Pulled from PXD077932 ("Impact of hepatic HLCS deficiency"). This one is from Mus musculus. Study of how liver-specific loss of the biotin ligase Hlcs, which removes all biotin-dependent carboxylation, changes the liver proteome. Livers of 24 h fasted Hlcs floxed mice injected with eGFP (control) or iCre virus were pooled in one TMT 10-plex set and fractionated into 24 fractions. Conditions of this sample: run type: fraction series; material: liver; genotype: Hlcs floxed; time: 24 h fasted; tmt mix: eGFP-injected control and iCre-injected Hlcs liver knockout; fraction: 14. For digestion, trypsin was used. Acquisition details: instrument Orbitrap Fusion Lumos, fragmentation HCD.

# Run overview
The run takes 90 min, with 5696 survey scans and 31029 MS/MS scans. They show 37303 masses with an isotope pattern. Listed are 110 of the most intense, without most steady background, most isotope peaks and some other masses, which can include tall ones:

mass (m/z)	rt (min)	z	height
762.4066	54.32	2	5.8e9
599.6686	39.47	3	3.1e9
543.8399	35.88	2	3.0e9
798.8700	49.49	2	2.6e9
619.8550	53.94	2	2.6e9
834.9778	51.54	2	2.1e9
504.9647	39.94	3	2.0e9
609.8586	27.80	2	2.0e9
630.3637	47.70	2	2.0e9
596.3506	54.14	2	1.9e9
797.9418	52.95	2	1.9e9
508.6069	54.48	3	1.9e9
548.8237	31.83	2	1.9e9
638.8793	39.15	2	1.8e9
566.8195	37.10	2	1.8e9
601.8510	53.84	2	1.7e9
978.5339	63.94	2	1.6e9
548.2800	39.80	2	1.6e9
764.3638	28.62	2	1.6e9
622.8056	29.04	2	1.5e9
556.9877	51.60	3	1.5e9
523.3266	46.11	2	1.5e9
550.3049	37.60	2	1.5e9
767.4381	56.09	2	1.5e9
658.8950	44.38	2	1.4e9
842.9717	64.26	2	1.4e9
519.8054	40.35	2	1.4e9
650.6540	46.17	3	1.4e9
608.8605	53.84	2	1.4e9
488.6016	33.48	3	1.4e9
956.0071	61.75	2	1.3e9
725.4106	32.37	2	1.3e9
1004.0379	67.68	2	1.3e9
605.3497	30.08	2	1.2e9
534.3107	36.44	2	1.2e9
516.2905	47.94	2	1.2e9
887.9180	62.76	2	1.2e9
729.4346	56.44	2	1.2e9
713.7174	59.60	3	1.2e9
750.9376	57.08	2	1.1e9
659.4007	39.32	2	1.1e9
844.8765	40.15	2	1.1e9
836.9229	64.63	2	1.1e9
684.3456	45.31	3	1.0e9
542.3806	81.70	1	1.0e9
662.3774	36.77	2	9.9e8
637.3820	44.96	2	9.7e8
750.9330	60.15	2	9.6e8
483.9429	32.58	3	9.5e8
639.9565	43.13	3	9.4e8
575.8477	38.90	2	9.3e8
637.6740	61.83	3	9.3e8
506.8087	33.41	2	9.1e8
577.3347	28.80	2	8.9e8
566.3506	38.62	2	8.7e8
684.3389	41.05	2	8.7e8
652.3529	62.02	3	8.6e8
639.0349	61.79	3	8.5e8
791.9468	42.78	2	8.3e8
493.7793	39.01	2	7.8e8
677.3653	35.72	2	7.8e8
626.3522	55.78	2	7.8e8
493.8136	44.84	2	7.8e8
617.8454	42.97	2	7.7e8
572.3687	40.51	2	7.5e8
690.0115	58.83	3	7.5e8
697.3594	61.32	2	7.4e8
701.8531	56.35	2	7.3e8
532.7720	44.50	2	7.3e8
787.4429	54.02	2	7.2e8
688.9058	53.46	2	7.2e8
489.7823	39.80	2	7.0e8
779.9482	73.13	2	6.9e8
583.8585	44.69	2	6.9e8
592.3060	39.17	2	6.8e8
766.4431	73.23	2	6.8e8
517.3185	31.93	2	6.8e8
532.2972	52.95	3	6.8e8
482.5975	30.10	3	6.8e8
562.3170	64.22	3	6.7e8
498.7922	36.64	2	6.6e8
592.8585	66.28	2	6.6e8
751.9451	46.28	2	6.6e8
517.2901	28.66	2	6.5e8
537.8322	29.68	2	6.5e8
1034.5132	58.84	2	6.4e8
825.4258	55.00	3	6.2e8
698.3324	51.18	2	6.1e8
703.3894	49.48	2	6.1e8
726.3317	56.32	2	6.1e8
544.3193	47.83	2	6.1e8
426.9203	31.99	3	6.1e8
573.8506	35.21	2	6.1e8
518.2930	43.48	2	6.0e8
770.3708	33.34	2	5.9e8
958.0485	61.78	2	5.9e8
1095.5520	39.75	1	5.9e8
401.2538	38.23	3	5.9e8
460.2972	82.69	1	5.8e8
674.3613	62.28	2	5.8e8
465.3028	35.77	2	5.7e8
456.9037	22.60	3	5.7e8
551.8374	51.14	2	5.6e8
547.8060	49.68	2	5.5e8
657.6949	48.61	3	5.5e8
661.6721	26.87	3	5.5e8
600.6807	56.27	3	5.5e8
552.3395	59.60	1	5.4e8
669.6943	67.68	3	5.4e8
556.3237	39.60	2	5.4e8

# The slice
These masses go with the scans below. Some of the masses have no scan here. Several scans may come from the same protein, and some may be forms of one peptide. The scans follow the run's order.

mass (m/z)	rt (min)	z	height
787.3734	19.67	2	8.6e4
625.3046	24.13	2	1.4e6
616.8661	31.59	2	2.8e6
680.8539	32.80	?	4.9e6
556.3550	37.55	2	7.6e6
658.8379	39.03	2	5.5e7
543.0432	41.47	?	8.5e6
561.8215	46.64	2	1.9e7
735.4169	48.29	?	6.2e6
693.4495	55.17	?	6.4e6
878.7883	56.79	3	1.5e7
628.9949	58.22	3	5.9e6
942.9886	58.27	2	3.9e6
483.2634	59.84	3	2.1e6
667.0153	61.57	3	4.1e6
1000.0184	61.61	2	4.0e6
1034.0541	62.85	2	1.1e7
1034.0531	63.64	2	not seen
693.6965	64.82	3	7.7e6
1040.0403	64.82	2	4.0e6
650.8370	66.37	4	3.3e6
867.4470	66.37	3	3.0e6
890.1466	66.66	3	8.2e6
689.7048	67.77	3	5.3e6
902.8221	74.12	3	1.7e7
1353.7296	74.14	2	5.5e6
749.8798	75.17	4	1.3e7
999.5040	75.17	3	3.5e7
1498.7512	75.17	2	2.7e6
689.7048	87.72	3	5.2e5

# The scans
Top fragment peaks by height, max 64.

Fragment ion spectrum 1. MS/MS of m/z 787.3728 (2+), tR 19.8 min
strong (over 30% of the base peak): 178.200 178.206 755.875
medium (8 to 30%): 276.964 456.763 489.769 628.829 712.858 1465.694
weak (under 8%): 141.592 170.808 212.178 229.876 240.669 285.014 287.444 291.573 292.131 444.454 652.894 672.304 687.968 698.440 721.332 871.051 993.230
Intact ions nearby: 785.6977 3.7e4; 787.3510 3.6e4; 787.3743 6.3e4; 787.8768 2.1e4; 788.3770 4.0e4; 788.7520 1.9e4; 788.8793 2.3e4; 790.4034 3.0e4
Labelled peaks: no assignments
Proposed peptide: unassigned

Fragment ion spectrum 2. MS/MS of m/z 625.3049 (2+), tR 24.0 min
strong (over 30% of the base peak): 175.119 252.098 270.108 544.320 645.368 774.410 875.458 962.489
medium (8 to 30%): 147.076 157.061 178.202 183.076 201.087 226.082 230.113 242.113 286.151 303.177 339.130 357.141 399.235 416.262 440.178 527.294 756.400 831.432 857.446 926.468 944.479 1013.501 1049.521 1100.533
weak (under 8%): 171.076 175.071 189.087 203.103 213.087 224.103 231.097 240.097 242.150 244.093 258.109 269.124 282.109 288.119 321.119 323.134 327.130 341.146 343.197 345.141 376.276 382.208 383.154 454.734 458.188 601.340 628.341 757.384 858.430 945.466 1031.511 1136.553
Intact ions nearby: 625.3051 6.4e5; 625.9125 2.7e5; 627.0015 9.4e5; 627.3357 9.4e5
Labelled peaks: y1 +R (175.119), y2 +Q (303.177), y3 +L (416.262), y4 +Q (544.320), y5 +T (645.368), y6 +E (774.410), y7 +T (875.458), y8 +S (962.489), y9 +S (1049.521), y10 +S (1136.553), b2 +[Acetyl]-AS (201.087), b3 +S (288.119), y2-NH3 (286.151), y3-NH3 (399.235), y4-NH3 (527.294), y5-NH3 (628.341), y6-H2O (756.400), y6-NH3 (757.384), y7-H2O (857.446), y7-NH3 (858.430), y8-H2O (944.479), y8-NH3 (945.466), y9-H2O (1031.511), b2-H2O (183.076), b3-H2O (270.108), b4-H2O (357.141), b5-H2O (458.188), int SS-CO (147.076), int SS-H2O (157.061), int ST-H2O (171.076), int SS (175.071), int ST (189.087), int TE-CO (203.103), int TE-H2O (213.087), int TQ (230.113), int TE (231.097), int QL (242.150), int TQL (343.197)
Proposed peptide: [Acetyl]-ASSSTETQLQR
Match probability: 0.99
Source protein: FYVE and coiled-coil domain-containing protein 1 (Fyco1, Q8VDC1)

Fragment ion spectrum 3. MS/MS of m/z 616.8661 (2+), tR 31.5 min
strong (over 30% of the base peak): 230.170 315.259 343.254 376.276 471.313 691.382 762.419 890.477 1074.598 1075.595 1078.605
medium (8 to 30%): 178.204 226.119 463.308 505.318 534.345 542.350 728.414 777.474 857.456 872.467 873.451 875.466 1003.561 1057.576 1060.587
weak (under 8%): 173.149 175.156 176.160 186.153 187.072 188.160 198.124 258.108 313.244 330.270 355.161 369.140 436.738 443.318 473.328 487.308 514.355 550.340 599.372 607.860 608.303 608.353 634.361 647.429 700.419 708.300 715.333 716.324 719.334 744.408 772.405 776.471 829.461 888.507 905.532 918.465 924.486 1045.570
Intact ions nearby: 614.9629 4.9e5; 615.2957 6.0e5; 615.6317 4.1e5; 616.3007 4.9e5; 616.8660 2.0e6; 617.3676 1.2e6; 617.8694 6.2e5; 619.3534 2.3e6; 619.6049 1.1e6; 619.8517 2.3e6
Labelled peaks: y1 +K[TMT6plex] (376.276), y2 +E (505.318), y3 +E (634.361), y4 +G (691.382), y5 +A (762.419), y6 +Q (890.477), b1 +[TMT6plex]-I (343.254), b2 +Q (471.313), b3 +A (542.350), b4 +G (599.372), b5 +E (728.414), b6 +E (857.456), y2-H2O (487.308), y5-H2O (744.408), y6-H2O (872.467), y6-NH3 (873.451), y6-H2O++ (436.738), a1 (315.259), a2 (443.318), a3 (514.355), a5 (700.419), a6 (829.461), p-H2O++ (607.860), p-NH3++ (608.353), int GE (187.072), int AGE (258.108), intact tag (230.170)
Proposed peptide: [TMT6plex]-IQAGEEK[TMT6plex]
Match probability: 0.99
Source protein: Long-chain fatty acid transport protein 4 (Slc27a4, Q91VE0)

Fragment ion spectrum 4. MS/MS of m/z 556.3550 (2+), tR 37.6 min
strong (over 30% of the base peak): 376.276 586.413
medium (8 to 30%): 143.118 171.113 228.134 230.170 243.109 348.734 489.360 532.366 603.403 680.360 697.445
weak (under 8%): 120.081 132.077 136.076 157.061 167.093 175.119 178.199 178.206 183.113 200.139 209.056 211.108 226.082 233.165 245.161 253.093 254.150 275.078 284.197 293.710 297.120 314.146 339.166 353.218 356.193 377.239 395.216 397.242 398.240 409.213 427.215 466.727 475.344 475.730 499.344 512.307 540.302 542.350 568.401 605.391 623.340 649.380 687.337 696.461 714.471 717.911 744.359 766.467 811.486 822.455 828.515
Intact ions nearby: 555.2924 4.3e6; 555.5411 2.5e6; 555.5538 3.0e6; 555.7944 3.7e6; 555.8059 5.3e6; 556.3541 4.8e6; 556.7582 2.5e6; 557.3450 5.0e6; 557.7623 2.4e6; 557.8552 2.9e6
Labelled peaks: y1 +K[TMT6plex] (376.276), y2 +L (489.360), y3 +P (586.413), y4 +Q (714.471), y5 +N (828.515), b2 +AV (171.113), b3 +L (284.197), b4 +N (398.240), y3-H2O (568.401), y4-H2O (696.461), y4-NH3 (697.445), y5-NH3 (811.486), a2 (143.118), int LN-CO (200.139), int LN (228.134), int NQ (243.109), int LNQ (356.193), intact tag (230.170)
Proposed peptide: AVLNQPLK[TMT6plex]
Match probability: 0.99
Source protein: SEC24 homolog D, COPII coat complex component (Sec24d, Q6NXL1)

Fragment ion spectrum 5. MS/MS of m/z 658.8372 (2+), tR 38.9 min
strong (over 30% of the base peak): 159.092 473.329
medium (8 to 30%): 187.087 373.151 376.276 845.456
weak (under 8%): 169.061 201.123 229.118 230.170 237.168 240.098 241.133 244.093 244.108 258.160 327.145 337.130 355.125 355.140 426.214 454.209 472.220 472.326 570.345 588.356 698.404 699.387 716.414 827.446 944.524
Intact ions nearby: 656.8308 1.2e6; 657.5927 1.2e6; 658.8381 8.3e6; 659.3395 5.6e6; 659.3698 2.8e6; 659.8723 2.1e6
Labelled peaks: y1 +K[TMT6plex] (376.276), y2 +P (473.329), y3 +D (588.356), y4 +Q (716.414), y5 +E (845.456), y6 +V (944.524), b3 +EGW (373.151), b4 +V (472.220), y3-H2O (570.345), y4-H2O (698.404), y4-NH3 (699.387), y5-H2O (827.446), b2-H2O (169.061), b3-H2O (355.140), b4-H2O (454.209), int VE-CO (201.123), int VE (229.118), int QD (244.093), int GW (244.108), imm. W (159.092), intact tag (230.170)
Proposed peptide: EGWVEQDPK[TMT6plex]
Match probability: 0.99
Source protein: Glycerol kinase (Gk, Q64516) (or a close relative)

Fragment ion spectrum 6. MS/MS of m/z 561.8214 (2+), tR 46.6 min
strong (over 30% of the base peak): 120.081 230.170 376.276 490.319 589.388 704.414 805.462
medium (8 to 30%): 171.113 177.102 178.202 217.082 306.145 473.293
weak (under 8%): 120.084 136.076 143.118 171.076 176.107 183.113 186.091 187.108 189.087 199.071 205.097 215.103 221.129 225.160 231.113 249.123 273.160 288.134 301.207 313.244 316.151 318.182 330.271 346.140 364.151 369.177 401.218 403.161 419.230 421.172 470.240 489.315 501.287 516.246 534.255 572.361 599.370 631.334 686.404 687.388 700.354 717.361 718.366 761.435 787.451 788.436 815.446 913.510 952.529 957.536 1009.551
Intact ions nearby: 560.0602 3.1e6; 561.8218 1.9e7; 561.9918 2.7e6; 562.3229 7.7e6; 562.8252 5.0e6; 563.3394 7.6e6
Labelled peaks: y1 +K[TMT6plex] (376.276), y2 +N (490.319), y3 +V (589.388), y4 +D (704.414), y5 +T (805.462), y6 +F (952.529), y7 +G (1009.551), b2 +LG (171.113), b3 +F (318.182), b4 +T (419.230), b5 +D (534.255), y2-NH3 (473.293), y3-NH3 (572.361), y4-H2O (686.404), y4-NH3 (687.388), y5-H2O (787.451), y5-NH3 (788.436), b4-H2O (401.218), b5-H2O (516.246), a2 (143.118), int GF-CO (177.102), int DV-CO (187.108), int TD-CO (189.087), int TD-H2O (199.071), int GF (205.097), int DV (215.103), int TD (217.082), int FT-CO (221.129), int FT-H2O (231.113), int FT (249.123), int GFT-H2O (288.134), int GFT (306.145), int TDV (316.151), int FTD-H2O (346.140), int FTD (364.151), int GFTD (421.172), imm. F (120.081), intact tag (230.170)
Proposed peptide: LGFTDVNK[TMT6plex]
Match probability: 0.99
Source protein: Transmembrane 9 superfamily member 4 (Tm9sf4, Q8BH24)

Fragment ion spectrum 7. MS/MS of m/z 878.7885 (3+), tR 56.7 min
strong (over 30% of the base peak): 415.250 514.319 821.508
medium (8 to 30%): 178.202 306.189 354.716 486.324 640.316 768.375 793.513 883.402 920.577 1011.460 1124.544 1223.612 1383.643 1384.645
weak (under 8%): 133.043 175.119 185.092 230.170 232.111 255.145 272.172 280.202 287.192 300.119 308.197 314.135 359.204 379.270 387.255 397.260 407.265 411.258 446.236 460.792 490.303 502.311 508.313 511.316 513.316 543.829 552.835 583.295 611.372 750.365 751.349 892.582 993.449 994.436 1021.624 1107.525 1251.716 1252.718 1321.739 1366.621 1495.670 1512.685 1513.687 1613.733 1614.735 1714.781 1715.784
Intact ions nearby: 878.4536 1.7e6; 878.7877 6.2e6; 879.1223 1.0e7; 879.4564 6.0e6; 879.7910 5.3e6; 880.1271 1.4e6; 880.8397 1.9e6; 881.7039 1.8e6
Labelled peaks: y1 +R (175.119), y2 +P (272.172), y3 +S (359.204), y4 +S (446.236), y5 +H (583.295), y6 +G (640.316), y7 +Q (768.375), y8 +D (883.402), y9 +Q (1011.460), y10 +I (1124.544), y11 +V (1223.612), y12 +C[Carbamidomethyl] (1383.643), y13 +E (1512.685), y14 +T (1613.733), y15 +T (1714.781), b1 +[TMT6plex]-G (287.192), b2 +Q (415.250), b3 +V (514.319), b4 +P (611.372), b6 +PL (821.508), b7 +V (920.577), b8 +T (1021.624), b10 +TE (1251.716), y2-NH3 (255.145), y7-H2O (750.365), y7-NH3 (751.349), y9-H2O (993.449), y9-NH3 (994.436), y10-NH3 (1107.525), y12-NH3 (1366.621), y13-NH3 (1495.670), a2 (387.255), a3 (486.324), a6 (793.513), a7 (892.582), int SP (185.092), int PPL (308.197), int VPPL (407.265), int PLVT (411.258), int PPLVT (508.313), imm. C(cam) (133.043), intact tag (230.170), b10 M+1 (1252.718), y12 M+1 (1384.645), y13 M+1 (1513.687), y14 M+1 (1614.735), y15 M+1 (1715.784)
Proposed peptide: [TMT6plex]-GQVPPLVTTEC[Carbamidomethyl]VIQDQGHSSPR
Match probability: 0.99
Source protein: SEC24 homolog D, COPII coat complex component (Sec24d, Q6NXL1)

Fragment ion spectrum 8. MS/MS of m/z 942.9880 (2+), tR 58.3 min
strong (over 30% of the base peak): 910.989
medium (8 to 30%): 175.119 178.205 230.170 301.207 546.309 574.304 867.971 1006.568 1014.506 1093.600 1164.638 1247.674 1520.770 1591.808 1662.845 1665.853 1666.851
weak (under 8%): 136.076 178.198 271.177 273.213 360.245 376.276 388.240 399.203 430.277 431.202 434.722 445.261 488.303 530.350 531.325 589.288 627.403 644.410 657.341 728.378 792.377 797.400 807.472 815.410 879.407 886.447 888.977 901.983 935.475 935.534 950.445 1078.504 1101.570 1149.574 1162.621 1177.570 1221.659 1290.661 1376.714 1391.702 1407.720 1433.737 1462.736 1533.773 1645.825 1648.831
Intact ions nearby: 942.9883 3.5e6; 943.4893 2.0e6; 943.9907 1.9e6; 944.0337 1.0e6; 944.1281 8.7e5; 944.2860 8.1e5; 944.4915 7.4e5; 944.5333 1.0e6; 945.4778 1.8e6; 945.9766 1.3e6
Labelled peaks: y1 +R (175.119), y4 +AAL (430.277), y5 +T (531.325), y6 +I (644.410), y7 +Y (807.472), y8 +Q (935.534), y9 +A (1006.568), y10 +S (1093.600), y11 +A (1164.638), b1 +[TMT6plex]-A (301.207), b2 +S (388.240), b3 +G (445.261), b4 +E (574.304), b6 +M[Oxidation]A (792.377), b7 +S (879.407), b8 +A (950.445), b9 +Q (1078.504), y2-NH3 (271.177), y12-CH4SO (1247.674), y13-CH4SO (1376.714), y14-CH4SO (1433.737), y15-CH4SO (1520.770), b5-CH4SO (657.341), b6-CH4SO (728.378), b7-CH4SO (815.410), b8-CH4SO (886.447), b9-CH4SO (1014.506), b10-CH4SO (1177.570), b11-CH4SO (1290.661), b12-CH4SO (1391.702), b13-CH4SO (1462.736), b14-CH4SO (1533.773), a1 (273.213), a2 (360.245), a4 (546.309), p-CH4SO++ (910.989), imm. Y (136.076), intact tag (230.170)
Proposed peptide: [TMT6plex]-ASGEM[Oxidation]ASAQYITAALR
Match probability: 0.99
Source protein: Ubiquitin carboxyl-terminal hydrolase 14 (Usp14, Q9JMA1)

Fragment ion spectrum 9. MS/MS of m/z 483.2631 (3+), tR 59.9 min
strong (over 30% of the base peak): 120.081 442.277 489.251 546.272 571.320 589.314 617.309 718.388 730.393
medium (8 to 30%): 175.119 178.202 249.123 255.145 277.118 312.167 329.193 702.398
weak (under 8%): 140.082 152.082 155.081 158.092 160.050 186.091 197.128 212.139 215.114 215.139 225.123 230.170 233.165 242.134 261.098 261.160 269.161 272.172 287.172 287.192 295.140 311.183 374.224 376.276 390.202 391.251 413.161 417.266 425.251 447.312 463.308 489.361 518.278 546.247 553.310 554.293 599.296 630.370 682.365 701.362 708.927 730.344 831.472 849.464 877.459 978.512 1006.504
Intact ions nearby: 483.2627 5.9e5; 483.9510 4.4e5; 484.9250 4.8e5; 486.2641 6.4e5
Labelled peaks: y1 +R (175.119), y2 +P (272.172), y3 +G (329.193), y4 +L (442.277), y5 +E (571.320), y6 +F (718.388), y7 +I (831.472), b1 +[TMT6plex]-G (287.192), b2 +S (374.224), b3 +D (489.251), b4 +G (546.272), b5 +A (617.309), b6 +I (730.393), b7 +F (877.459), b8 +E (1006.504), y1-NH3 (158.092), y2-NH3 (255.145), y3-H2O (311.183), y3-NH3 (312.167), y4-NH3 (425.251), y5-H2O (553.310), y5-NH3 (554.293), y6-NH3 (701.362), b5-H2O (599.296), a4 (518.278), a5 (589.314), a6 (702.398), a7 (849.464), a8 (978.512), int GP (155.081), int IF-CO (233.165), int FE-CO (249.123), int IF (261.160), int FE (277.118), int IFE (390.202), imm. F (120.081), intact tag (230.170)
Proposed peptide: [TMT6plex]-GSDGAIFELGPR
Match probability: 0.99
Source protein: Protoporphyrinogen oxidase (Ppox, P51175)

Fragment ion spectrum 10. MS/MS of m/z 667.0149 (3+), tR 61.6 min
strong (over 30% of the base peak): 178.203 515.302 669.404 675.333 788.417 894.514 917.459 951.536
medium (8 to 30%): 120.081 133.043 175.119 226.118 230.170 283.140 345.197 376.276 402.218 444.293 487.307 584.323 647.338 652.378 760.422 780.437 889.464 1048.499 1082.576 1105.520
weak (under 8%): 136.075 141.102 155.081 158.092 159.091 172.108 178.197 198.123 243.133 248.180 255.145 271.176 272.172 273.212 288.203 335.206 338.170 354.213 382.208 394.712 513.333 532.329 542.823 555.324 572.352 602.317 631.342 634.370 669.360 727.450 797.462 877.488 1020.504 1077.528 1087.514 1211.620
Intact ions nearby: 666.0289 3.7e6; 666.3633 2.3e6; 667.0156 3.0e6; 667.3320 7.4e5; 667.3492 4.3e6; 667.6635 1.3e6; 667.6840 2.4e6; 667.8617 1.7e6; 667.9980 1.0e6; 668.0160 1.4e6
Labelled peaks: y1 +R (175.119), y2 +L (288.203), y4 +GV (444.293), y5 +Q (572.352), y6 +P (669.404), y6++ (335.206), y7 +Q (797.462), y8 +P (894.514), y9 +G (951.536), y10 +M (1082.576), y11 +E (1211.620), b1 +[TMT6plex]-N[Deamidated] (345.197), b2 +G (402.218), b3 +I (515.302), b4 +C[Carbamidomethyl] (675.333), b5 +L (788.417), b6 +E (917.459), b7 +M (1048.499), b8 +G (1105.520), y1-NH3 (158.092), y2-NH3 (271.176), y5-NH3 (555.324), y6-NH3 (652.378), y7-NH3 (780.437), y8-NH3 (877.488), b8-H2O (1087.514), a3 (487.307), a4 (647.338), a5 (760.422), a6 (889.464), a7 (1020.504), a8 (1077.528), int GP (155.081), int PQ-CO (198.123), int PQ (226.118), int LE (243.133), int GPQ (283.140), int PQGV (382.208), imm. C(cam) (133.043), intact tag (230.170)
Proposed peptide: [TMT6plex]-N[Deamidated]GIC[Carbamidomethyl]LEMGPQPQGVLR
Match probability: 0.99
Source protein: N-acyl-aromatic-L-amino acid amidohydrolase (carboxylate-forming) (Acy3, Q91XE4)

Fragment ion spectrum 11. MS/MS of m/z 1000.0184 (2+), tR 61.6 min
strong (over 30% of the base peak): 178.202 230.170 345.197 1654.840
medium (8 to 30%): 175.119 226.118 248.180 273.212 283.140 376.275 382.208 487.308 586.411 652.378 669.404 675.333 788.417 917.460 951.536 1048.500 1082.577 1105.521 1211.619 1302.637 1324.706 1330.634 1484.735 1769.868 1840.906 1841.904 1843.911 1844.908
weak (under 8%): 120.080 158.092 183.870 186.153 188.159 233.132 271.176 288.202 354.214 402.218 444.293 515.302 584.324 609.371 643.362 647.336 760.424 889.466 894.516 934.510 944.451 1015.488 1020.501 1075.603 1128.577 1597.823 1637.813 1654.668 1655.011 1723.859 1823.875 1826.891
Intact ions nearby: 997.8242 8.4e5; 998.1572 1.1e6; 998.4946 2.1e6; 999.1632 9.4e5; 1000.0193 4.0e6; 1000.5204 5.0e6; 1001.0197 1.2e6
Same neutral mass as scan 10, at another charge and at about the same time. Recurring here: scan 10's y1, y2, y4, y6, y8, y9, y10 and y11.
Labelled peaks: y1 +R (175.119), y2 +L (288.202), y4 +GV (444.293), y6 +PQ (669.404), y8 +PQ (894.516), y9 +G (951.536), y10 +M (1082.577), y11 +E (1211.619), y12 +L (1324.706), y13 +C[Carbamidomethyl] (1484.735), y14 +I (1597.823), y15 +G (1654.840), b1 +[TMT6plex]-N[Deamidated] (345.197), b2 +G (402.218), b3 +I (515.302), b4 +C[Carbamidomethyl] (675.333), b5 +L (788.417), b6 +E (917.460), b7 +M (1048.500), b8 +G (1105.521), b10 +PQ (1330.634), y1-NH3 (158.092), y2-NH3 (271.176), y6-NH3 (652.378), y9-NH3 (934.510), y15-NH3 (1637.813), a3 (487.308), a4 (647.336), a5 (760.424), a6 (889.466), a7 (1020.501), a10 (1302.637), int PQ (226.118), int GPQ (283.140), int PQGV (382.208), intact tag (230.170)
Proposed peptide: [TMT6plex]-N[Deamidated]GIC[Carbamidomethyl]LEMGPQPQGVLR
Match probability: 0.99
Source protein: N-acyl-aromatic-L-amino acid amidohydrolase (carboxylate-forming) (Acy3, Q91XE4)

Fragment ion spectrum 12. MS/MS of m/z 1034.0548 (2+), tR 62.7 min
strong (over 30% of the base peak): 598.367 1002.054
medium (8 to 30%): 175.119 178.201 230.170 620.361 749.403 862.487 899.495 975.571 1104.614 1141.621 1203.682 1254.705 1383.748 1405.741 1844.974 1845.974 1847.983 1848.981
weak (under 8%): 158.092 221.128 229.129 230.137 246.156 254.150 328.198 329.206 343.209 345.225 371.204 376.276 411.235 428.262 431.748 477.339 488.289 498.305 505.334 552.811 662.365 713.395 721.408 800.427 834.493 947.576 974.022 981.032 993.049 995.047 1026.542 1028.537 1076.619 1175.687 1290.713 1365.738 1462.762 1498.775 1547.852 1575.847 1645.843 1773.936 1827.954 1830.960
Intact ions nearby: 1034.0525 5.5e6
Labelled peaks: y1 +R (175.119), y2 +A (246.156), y3 +V (345.225), y6 +GIM[Oxidation] (662.365), b2 +K[TMT6plex]F (505.334), b3 +D (620.361), b4 +E (749.403), b5 +I (862.487), b6 +L (975.571), b7 +E (1104.614), b8 +V (1203.682), b9 +S (1290.713), b10 +D (1405.741), b11 +G (1462.762), b12 +I (1575.847), y1-NH3 (158.092), y2-NH3 (229.129), y3-NH3 (328.198), y4-CH4SO (428.262), y6-CH4SO (598.367), y7-CH4SO (713.395), y8-CH4SO (800.427), y9-CH4SO (899.495), y10-CH4SO (1028.537), y11-CH4SO (1141.621), y12-CH4SO (1254.705), y13-CH4SO (1383.748), y14-CH4SO (1498.775), y15-CH4SO (1645.843), a2 (477.339), a4 (721.408), a5 (834.493), a6 (947.576), a7 (1076.619), a8 (1175.687), a12 (1547.852), p-CH4SO++ (1002.054), intact tag (230.170)
Proposed peptide: K[TMT6plex]FDEILEVSDGIM[Oxidation]VAR
Match probability: 0.80
Alternatives: [TMT6plex]-KFDEILEVSDGIM[Oxidation]VAR - 0.15
The site of the modification is ambiguous.
Source protein: a variant or close relative of Pyruvate kinase PKLR (Pklr, P53657)

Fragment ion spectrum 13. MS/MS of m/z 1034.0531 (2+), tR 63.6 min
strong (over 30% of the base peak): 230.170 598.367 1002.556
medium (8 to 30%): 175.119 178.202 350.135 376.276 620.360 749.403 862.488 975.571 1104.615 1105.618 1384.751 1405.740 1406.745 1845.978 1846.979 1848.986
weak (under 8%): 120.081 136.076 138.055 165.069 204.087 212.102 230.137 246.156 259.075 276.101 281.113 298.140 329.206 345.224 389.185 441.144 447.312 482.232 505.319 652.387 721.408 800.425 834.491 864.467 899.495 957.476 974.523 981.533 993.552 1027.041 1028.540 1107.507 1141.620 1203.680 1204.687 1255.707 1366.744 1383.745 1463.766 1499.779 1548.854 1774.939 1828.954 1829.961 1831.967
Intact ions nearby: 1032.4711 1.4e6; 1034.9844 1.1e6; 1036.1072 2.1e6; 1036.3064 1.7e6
Labelled peaks: y1 +R (175.119), y2 +A (246.156), y3 +V (345.224), b3 +[TMT6plex]-KFD (620.360), b4 +E (749.403), b5 +I (862.488), b6 +L (975.571), b7 +E (1104.615), b8 +V (1203.680), b10 +SD (1405.740), y6-CH4SO (598.367), y8-CH4SO (800.425), y9-CH4SO (899.495), y10-CH4SO (1028.540), y11-CH4SO (1141.620), y13-CH4SO (1383.745), a4 (721.408), a5 (834.491), imm. F (120.081), intact tag (230.170), b7 M+1 (1105.618), b10 M+1 (1406.745)
Proposed peptide: [TMT6plex]-KFDEILEVSDGIM[Oxidation]VAR
Match probability: 0.80
Alternatives: K[TMT6plex]FDEILEVSDGIM[Oxidation]VAR - 0.15
The site of the modification is ambiguous.
Source protein: a variant or close relative of Pyruvate kinase PKLR (Pklr, P53657)

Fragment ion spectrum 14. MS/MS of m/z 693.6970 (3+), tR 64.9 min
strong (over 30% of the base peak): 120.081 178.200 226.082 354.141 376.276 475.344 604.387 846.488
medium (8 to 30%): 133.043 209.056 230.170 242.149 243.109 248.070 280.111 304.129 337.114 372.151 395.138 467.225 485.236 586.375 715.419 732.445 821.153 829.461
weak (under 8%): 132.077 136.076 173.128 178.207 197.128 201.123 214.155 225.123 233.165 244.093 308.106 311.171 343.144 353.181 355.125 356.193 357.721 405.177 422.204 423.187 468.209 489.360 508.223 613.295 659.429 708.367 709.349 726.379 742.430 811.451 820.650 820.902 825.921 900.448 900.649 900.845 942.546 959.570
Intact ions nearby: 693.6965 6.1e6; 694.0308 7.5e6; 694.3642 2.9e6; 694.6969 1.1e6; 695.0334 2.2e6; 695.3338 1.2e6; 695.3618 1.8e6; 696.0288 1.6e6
Labelled peaks: y1 +K[TMT6plex] (376.276), y2 +V (475.344), y3 +E (604.387), y4 +Q (732.445), y5 +N (846.488), y6 +I (959.570), b2 +EN (244.093), b3 +Q (372.151), b4 +L (485.236), b5 +Q (613.295), b6 +L (726.379), y3-H2O (586.375), y4-NH3 (715.419), y4-H2O++ (357.721), y5-NH3 (829.461), y6-NH3 (942.546), b2-H2O (226.082), b3-H2O (354.141), b3-NH3 (355.125), b4-H2O (467.225), b4-NH3 (468.209), b6-H2O (708.367), b6-NH3 (709.349), int LS-CO (173.128), int LS (201.123), int QL-CO (214.155), int QL (242.149), int NQ (243.109), int SC[Carbamidomethyl] (248.070), int C[Carbamidomethyl]F-CO (280.111), int C[Carbamidomethyl]F (308.106), int NQL (356.193), int SC[Carbamidomethyl]F (395.138), int LSC[Carbamidomethyl]F (508.223), imm. F (120.081), imm. C(cam) (133.043), intact tag (230.170)
Proposed peptide: ENQLQLSC[Carbamidomethyl]FINQEVK[TMT6plex]
Match probability: 0.99
Source protein: Ubiquitin carboxyl-terminal hydrolase 14 (Usp14, Q9JMA1)

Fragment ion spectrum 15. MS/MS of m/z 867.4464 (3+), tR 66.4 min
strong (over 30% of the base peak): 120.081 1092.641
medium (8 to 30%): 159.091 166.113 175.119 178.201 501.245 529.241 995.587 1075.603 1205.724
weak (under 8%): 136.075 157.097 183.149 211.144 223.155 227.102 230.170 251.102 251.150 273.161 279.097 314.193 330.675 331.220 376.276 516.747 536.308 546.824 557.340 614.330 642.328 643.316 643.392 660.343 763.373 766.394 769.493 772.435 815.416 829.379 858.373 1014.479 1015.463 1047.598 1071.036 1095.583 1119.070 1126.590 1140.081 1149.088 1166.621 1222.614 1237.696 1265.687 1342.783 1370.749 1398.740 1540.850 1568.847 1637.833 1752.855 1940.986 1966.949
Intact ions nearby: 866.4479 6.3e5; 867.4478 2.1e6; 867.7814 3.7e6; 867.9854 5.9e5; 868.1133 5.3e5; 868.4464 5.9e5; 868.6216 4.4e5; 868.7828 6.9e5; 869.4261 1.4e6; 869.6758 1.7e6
Labelled peaks: y1 +R (175.119), y2 +R (331.220), y2++ (166.113), y4++ +VD (273.161), y5 +D (660.343), y5++ (330.675), y8++ +WAD (516.747), y13++ (763.373), y19++ (1149.088), y19+++ (766.394), y20++ +F (1222.614), y20+++ (815.416), b2 +GV (157.097), b12 (1398.740), b14 +AV (1568.847), b17 +WAD (1940.986), y2-NH3 (314.193), y5-H2O (642.328), y5-NH3 (643.316), y7-NH3 (829.379), y8-H2O (1014.479), y8-NH3 (1015.463), y19-H2O++ (1140.081), b7-H2O (772.435), a12 (1370.749), a14 (1540.850), int PLLYR (643.392), imm. F (120.081), imm. Y (136.075), imm. W (159.091)
Proposed peptide: GVFPLLYREPPEAVWADDVDRR
Match probability: 0.90
Source protein: Pyruvate kinase PKLR (Pklr, P53657)

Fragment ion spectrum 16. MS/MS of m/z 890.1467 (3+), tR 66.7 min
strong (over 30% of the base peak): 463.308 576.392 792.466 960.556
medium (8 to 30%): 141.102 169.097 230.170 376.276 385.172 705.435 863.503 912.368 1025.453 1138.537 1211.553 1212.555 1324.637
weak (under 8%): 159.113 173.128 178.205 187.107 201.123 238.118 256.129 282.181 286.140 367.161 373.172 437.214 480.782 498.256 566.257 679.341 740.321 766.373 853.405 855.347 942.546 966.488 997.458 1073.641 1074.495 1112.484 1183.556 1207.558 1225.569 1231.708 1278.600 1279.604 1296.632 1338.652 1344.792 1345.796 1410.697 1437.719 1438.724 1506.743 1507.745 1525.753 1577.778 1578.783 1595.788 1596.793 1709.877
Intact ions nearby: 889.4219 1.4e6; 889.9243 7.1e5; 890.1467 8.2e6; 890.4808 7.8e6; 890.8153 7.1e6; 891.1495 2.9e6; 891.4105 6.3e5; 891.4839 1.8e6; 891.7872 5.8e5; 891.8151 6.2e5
Labelled peaks: y1 +K[TMT6plex] (376.276), y2 +S (463.308), y3 +L (576.392), y4 +E (705.435), y5 +S (792.466), y6 +A (863.503), y7 +P (960.556), y7++ (480.782), y8 +I (1073.641), y10 +SA (1231.708), y11 +I (1344.792), b2 +VS (187.107), b11 (1074.495), b12 +H (1211.553), b13 +I (1324.637), b14 +I (1437.719), b16 +SA (1595.788), y7-H2O (942.546), b2-H2O (169.097), b3-H2O (282.181), b15-H2O (1506.743), b16-H2O (1577.778), a2 (159.113), a12 (1183.556), int SL-CO (173.128), int SL (201.123), int PAS-H2O (238.118), int PAS (256.129), int LGD (286.140), int SLGD (373.172), int PASE (385.172), int ADHI (437.214), int PASEL (498.256), intact tag (230.170), b12 M+1 (1212.555), y11 M+1 (1345.796), b14 M+1 (1438.724), b15-H2O M+1 (1507.745), b16-H2O M+1 (1578.783), b16 M+1 (1596.793)
Proposed peptide: VSLGDSSLEADHIISAIPASELSK[TMT6plex]
Match probability: 0.99
Source protein: Protoporphyrinogen oxidase (Ppox, P51175)

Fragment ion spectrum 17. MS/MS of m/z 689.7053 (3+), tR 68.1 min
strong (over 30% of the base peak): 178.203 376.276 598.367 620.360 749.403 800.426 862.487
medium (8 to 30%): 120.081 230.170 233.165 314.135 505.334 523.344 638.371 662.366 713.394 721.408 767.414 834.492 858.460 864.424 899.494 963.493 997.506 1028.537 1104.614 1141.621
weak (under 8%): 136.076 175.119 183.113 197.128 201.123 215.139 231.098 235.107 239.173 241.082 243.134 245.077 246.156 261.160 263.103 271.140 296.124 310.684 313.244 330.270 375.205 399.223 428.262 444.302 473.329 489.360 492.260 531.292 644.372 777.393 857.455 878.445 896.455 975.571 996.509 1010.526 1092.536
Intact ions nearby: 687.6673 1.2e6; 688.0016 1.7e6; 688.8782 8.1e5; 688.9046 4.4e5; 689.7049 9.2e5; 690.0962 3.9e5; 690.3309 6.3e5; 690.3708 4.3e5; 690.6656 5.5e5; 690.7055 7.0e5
Labelled peaks: y1 +R (175.119), y2 +A (246.156), y4 +M[Oxidation]V (492.260), y6 +GI (662.366), y7 +D (777.393), y8 +S (864.424), y9 +V (963.493), y10 +E (1092.536), b2 +K[TMT6plex]F (505.334), b3 +D (620.360), b3++ (310.684), b4 +E (749.403), b4++ (375.205), b5 +I (862.487), b6 +L (975.571), b7 +E (1104.614), y4-CH4SO (428.262), y6-CH4SO (598.367), y7-CH4SO (713.394), y8-CH4SO (800.426), y9-CH4SO (899.494), y10-CH4SO (1028.537), y11-CH4SO (1141.621), a1 (330.270), a4 (721.408), a5 (834.492), imm. F (120.081), intact tag (230.170)
Proposed peptide: K[TMT6plex]FDEILEVSDGIM[Oxidation]VAR
Match probability: 0.99
Source protein: a variant or close relative of Pyruvate kinase PKLR (Pklr, P53657)

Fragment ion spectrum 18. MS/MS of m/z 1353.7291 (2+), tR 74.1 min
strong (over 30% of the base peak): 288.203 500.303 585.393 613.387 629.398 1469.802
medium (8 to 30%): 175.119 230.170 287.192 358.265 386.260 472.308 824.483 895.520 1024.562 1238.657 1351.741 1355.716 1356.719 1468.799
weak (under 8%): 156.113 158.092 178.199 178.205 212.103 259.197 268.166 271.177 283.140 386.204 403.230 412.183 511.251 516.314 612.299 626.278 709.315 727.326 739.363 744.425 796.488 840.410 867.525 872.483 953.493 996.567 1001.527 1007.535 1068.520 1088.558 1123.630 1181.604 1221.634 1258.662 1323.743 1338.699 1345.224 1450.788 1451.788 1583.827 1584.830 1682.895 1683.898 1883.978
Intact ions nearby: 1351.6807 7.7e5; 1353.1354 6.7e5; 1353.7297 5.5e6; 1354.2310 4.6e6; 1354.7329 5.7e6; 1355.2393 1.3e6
Labelled peaks: y1 +R (175.119), y2 +L (288.203), y3 +D (403.230), y4 +L (516.314), y5 +L (629.398), y6 +D (744.425), y7 +Q (872.483), y8 +E (1001.527), y9 +S (1088.558), y11 +GL (1258.662), y12 +P (1355.716), y13 +L (1468.799), y14 +D (1583.827), y15 +V (1682.895), b1 +[TMT6plex]-G (287.192), b2 +V (386.260), b3 +N (500.303), b4 +L (613.387), b6 +PN (824.483), b7 +A (895.520), b8 +E (1024.562), b9 +V (1123.630), b10 +D (1238.657), b11 +L (1351.741), y1-NH3 (158.092), y2-NH3 (271.177), y3-NH3 (386.204), y12-NH3 (1338.699), y13-H2O (1450.788), b8-NH3 (1007.535), b10-NH3 (1221.634), a1 (259.197), a2 (358.265), a3 (472.308), a4 (585.393), a6 (796.488), a7 (867.525), a8 (996.567), a11 (1323.743), p-NH3++ (1345.224), int PN (212.103), int LPG (268.166), int PNA (283.140), int PNAE (412.183), int PNAEV (511.251), int PGLSEQ (612.299), int PNAEVD (626.278), intact tag (230.170), y12 M+1 (1356.719), y13-H2O M+1 (1451.788), y13 M+1 (1469.802), y14 M+1 (1584.830)
Proposed peptide: [TMT6plex]-GVNLPNAEVDLPGLSEQDLLDLR
Match probability: 0.99
Source protein: Pyruvate kinase PKLR (Pklr, P53657)

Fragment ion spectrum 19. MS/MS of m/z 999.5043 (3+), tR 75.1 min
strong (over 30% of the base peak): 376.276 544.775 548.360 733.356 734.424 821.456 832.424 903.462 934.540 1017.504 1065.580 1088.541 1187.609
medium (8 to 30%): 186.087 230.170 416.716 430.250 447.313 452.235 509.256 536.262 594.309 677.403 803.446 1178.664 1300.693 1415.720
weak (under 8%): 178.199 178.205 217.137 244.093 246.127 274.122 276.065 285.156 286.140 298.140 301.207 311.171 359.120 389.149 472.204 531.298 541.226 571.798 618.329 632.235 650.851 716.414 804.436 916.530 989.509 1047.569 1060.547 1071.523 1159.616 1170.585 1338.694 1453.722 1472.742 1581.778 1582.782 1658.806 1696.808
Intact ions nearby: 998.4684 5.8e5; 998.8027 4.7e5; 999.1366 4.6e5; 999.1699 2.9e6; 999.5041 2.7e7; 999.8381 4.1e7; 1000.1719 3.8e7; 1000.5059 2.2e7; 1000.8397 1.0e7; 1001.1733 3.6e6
Labelled peaks: y1 +K[TMT6plex] (376.276), y2 +A (447.313), y3 +T (548.360), y4 +E (677.403), y5 +G (734.424), y6 +S (821.456), y7 +L (934.540), y8 +M (1065.580), y9 +I (1178.664), y10 +C[Carbamidomethyl] (1338.694), y11 +D (1453.722), y13 +GA (1581.778), y14 +D (1696.808), b1 +[TMT6plex]-A (301.207), b2 +E (430.250), b3 +T (531.298), b4 +S (618.329), b5 +D (733.356), b6 +V (832.424), b7 +A (903.462), b8 +N (1017.504), b9 +A (1088.541), b10 +V (1187.609), b11 +L (1300.693), b12 +D (1415.720), b13 +G (1472.742), b15 +AD (1658.806), y5-H2O (716.414), y6-H2O (803.446), y6-NH3 (804.436), y7-H2O (916.530), y8-H2O (1047.569), b9-NH3 (1071.523), b10-NH3 (1170.585), a8 (989.509), a9 (1060.547), a10 (1159.616), int AN (186.087), int DGA (244.093), int C[Carbamidomethyl]I-CO (246.127), int C[Carbamidomethyl]I (274.122), int DC[Carbamidomethyl] (276.065), int VAN (285.156), int DVA (286.140), int DGAD (359.120), int DC[Carbamidomethyl]I (389.149), intact tag (230.170), y13 M+1 (1582.782)
Proposed peptide: [TMT6plex]-AETSDVANAVLDGADC[Carbamidomethyl]IMLSGETAK[TMT6plex]
Match probability: 0.99
Source protein: Pyruvate kinase PKLR (Pklr, P53657)

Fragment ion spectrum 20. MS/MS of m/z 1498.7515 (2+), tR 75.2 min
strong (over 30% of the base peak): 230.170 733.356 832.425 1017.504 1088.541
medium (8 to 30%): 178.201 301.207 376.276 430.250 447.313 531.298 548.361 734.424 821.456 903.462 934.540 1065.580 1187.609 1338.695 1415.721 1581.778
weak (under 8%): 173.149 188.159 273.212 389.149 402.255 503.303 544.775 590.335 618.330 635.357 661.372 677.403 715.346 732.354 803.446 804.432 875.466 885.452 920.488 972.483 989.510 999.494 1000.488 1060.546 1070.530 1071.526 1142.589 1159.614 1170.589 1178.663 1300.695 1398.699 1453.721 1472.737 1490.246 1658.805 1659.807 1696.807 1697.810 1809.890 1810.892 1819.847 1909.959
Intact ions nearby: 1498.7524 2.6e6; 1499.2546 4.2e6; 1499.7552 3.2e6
Same neutral mass as scan 19, in a different charge state and at about the same time. The peaks in common include scan 19's y6, y7, y8, y9, y10, y11, y13 and y14.
Labelled peaks: y1 +K[TMT6plex] (376.276), y2 +A (447.313), y3 +T (548.361), y4 +E (677.403), y5 +G (734.424), y6 +S (821.456), y7 +L (934.540), y8 +M (1065.580), y9 +I (1178.663), y10 +C[Carbamidomethyl] (1338.695), y11 +D (1453.721), y13 +GA (1581.778), y14 +D (1696.807), y15 +L (1809.890), b1 +[TMT6plex]-A (301.207), b2 +E (430.250), b3 +T (531.298), b4 +S (618.330), b5 +D (733.356), b6 +V (832.425), b7 +A (903.462), b8 +N (1017.504), b9 +A (1088.541), b10 +V (1187.609), b11 +L (1300.695), b12 +D (1415.721), b13 +G (1472.737), b15 +AD (1658.805), y6-H2O (803.446), y6-NH3 (804.432), b5-H2O (715.346), b7-H2O (885.452), b8-H2O (999.494), b9-H2O (1070.530), b10-NH3 (1170.589), b12-NH3 (1398.699), a1 (273.212), a2 (402.255), a3 (503.303), a4 (590.335), a7 (875.466), a8 (989.510), a9 (1060.546), a10 (1159.614), p-NH3++ (1490.246), int DC[Carbamidomethyl]I (389.149), intact tag (230.170), b9-H2O M+1 (1071.526), b15 M+1 (1659.807), y14 M+1 (1697.810), y15 M+1 (1810.892)
Proposed peptide: [TMT6plex]-AETSDVANAVLDGADC[Carbamidomethyl]IMLSGETAK[TMT6plex]
Match probability: 0.99
Source protein: Pyruvate kinase PKLR (Pklr, P53657)

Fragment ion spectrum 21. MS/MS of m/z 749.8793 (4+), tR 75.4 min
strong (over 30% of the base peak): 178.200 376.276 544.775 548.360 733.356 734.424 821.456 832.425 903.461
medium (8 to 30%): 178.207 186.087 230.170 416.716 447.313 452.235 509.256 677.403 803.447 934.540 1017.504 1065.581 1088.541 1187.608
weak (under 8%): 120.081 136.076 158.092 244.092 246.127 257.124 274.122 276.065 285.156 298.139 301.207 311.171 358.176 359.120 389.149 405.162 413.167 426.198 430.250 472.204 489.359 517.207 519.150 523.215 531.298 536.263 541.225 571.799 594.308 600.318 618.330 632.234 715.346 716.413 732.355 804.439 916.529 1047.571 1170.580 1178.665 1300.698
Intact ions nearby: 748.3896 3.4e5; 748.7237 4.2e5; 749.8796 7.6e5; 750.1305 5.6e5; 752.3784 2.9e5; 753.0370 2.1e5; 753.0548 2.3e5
Same neutral mass as scan 20, in a different charge state and at about the same time. The peaks in common include scan 20's y2, y3, y4, y5, y6, y7, y8 and y9.
Labelled peaks: y1 +K[TMT6plex] (376.276), y2 +A (447.313), y3 +T (548.360), y4 +E (677.403), y5 +G (734.424), y6 +S (821.456), y7 +L (934.540), y8 +M (1065.581), y9 +I (1178.665), b1 +[TMT6plex]-A (301.207), b2 +E (430.250), b3 +T (531.298), b4 +S (618.330), b5 +D (733.356), b6 +V (832.425), b7 +A (903.461), b8 +N (1017.504), b9 +A (1088.541), b10 +V (1187.608), b11 +L (1300.698), y5-H2O (716.413), y6-H2O (803.447), y7-H2O (916.529), y8-H2O (1047.571), b4-H2O (600.318), b5-H2O (715.346), b10-NH3 (1170.580), int AN-CO (158.092), int AN (186.087), int DGA (244.092), int C[Carbamidomethyl]I-CO (246.127), int ANA (257.124), int C[Carbamidomethyl]I (274.122), int DC[Carbamidomethyl] (276.065), int VAN (285.156), int DGAD (359.120), int DC[Carbamidomethyl]I (389.149), int C[Carbamidomethyl]IM (405.162), intact tag (230.170)
Proposed peptide: [TMT6plex]-AETSDVANAVLDGADC[Carbamidomethyl]IMLSGETAK[TMT6plex]
Match probability: 0.99
Source protein: Pyruvate kinase PKLR (Pklr, P53657)

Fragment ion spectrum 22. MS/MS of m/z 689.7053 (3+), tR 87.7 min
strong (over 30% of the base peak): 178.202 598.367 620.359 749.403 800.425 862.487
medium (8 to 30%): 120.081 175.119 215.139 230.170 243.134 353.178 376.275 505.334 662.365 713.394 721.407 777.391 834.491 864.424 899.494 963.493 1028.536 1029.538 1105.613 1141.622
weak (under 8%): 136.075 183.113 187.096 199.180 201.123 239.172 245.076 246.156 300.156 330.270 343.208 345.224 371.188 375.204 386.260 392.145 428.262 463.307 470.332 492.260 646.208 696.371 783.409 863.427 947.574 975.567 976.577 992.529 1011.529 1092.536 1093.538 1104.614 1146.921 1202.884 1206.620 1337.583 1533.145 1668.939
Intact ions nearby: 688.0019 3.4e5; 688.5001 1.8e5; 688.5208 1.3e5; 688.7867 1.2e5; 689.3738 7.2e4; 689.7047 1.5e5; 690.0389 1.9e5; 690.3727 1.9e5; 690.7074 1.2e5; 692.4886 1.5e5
The same precursor as scan 17, but 20 min later. Shared peaks include scan 17's y1, y2, y4, y6, y7, y8, y9 and y10.
Labelled peaks: y1 +R (175.119), y2 +A (246.156), y3 +V (345.224), y4 +M[Oxidation] (492.260), y6 +GI (662.365), y7 +D (777.391), y8 +S (864.424), y9 +V (963.493), y10 +E (1092.536), b2 +K[TMT6plex]F (505.334), b3 +D (620.359), b4 +E (749.403), b4++ (375.204), b5 +I (862.487), b6 +L (975.567), b7 +E (1104.614), y4-CH4SO (428.262), y6-CH4SO (598.367), y7-CH4SO (713.394), y8-CH4SO (800.425), y9-CH4SO (899.494), y10-CH4SO (1028.536), y11-CH4SO (1141.622), a1 (330.270), a4 (721.407), a5 (834.491), a6 (947.574), int FDE (392.145), imm. F (120.081), intact tag (230.170), y10-CH4SO M+1 (1029.538), y10 M+1 (1093.538)
Proposed peptide: K[TMT6plex]FDEILEVSDGIM[Oxidation]VAR
Match probability: 0.99
Source protein: a variant or close relative of Pyruvate kinase PKLR (Pklr, P53657)

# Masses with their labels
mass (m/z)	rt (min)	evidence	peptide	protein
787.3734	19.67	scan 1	unassigned	-
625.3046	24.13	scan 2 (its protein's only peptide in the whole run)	[Acetyl]-ASSSTETQLQR	Fyco1 (rests on one peptide)
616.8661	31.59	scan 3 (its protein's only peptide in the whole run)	[TMT6plex]-IQAGEEK[TMT6plex]	Slc27a4 (rests on one peptide)
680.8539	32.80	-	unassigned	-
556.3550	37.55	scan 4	AVLNQPLK[TMT6plex]	Sec24d
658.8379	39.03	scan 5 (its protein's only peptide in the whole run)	EGWVEQDPK[TMT6plex]	Gk (or a close relative) (rests on one peptide)
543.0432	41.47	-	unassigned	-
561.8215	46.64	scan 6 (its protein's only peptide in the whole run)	LGFTDVNK[TMT6plex]	Tm9sf4 (rests on one peptide)
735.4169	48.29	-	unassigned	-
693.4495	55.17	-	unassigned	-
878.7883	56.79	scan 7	[TMT6plex]-GQVPPLVTTEC[Carbamidomethyl]VIQDQGHSSPR	Sec24d
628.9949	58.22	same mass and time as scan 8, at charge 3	[TMT6plex]-ASGEM[Oxidation]ASAQYITAALR	Usp14
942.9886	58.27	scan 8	[TMT6plex]-ASGEM[Oxidation]ASAQYITAALR	Usp14
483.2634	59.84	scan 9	[TMT6plex]-GSDGAIFELGPR	Ppox
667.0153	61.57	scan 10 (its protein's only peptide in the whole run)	[TMT6plex]-N[Deamidated]GIC[Carbamidomethyl]LEMGPQPQGVLR	Acy3 (rests on one peptide)
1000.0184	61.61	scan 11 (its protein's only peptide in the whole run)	[TMT6plex]-N[Deamidated]GIC[Carbamidomethyl]LEMGPQPQGVLR	Acy3 (rests on one peptide)
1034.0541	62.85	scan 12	K[TMT6plex]FDEILEVSDGIM[Oxidation]VAR (site uncertain)	a variant or close relative of Pklr
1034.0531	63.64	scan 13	[TMT6plex]-KFDEILEVSDGIM[Oxidation]VAR (site uncertain)	a variant or close relative of Pklr
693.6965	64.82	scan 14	ENQLQLSC[Carbamidomethyl]FINQEVK[TMT6plex]	Usp14
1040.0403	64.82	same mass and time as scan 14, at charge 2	ENQLQLSC[Carbamidomethyl]FINQEVK[TMT6plex]	Usp14
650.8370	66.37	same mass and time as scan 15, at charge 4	GVFPLLYREPPEAVWADDVDRR	Pklr
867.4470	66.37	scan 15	GVFPLLYREPPEAVWADDVDRR	Pklr
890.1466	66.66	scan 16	VSLGDSSLEADHIISAIPASELSK[TMT6plex]	Ppox
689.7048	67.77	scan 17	K[TMT6plex]FDEILEVSDGIM[Oxidation]VAR	a variant or close relative of Pklr
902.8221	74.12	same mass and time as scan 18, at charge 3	[TMT6plex]-GVNLPNAEVDLPGLSEQDLLDLR	Pklr
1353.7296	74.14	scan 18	[TMT6plex]-GVNLPNAEVDLPGLSEQDLLDLR	Pklr
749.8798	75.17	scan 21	[TMT6plex]-AETSDVANAVLDGADC[Carbamidomethyl]IMLSGETAK[TMT6plex]	Pklr
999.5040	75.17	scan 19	[TMT6plex]-AETSDVANAVLDGADC[Carbamidomethyl]IMLSGETAK[TMT6plex]	Pklr
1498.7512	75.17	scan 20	[TMT6plex]-AETSDVANAVLDGADC[Carbamidomethyl]IMLSGETAK[TMT6plex]	Pklr
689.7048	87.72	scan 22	K[TMT6plex]FDEILEVSDGIM[Oxidation]VAR	a variant or close relative of Pklr

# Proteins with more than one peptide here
- Scans 4 and 7: 2 peptides of SEC24 homolog D, COPII coat complex component (Sec24d, Q6NXL1). These scans cover residues 289-310 and 796-803 of its 1032 residues.
- Scans 8 and 14: 2 peptides of Ubiquitin carboxyl-terminal hydrolase 14 (Usp14, Q9JMA1). These scans cover residues 142-157 and 270-284 of its 493 residues.
- Scans 9 and 16: 2 peptides of Protoporphyrinogen oxidase (Ppox, P51175). These scans cover residues 48-59 and 270-293 of its 477 residues.
- Scans 12, 13, 15, 17, 18, 19, 20, 21 and 22: 4 peptides of Pyruvate kinase PKLR (Pklr, P53657) or of its close relatives.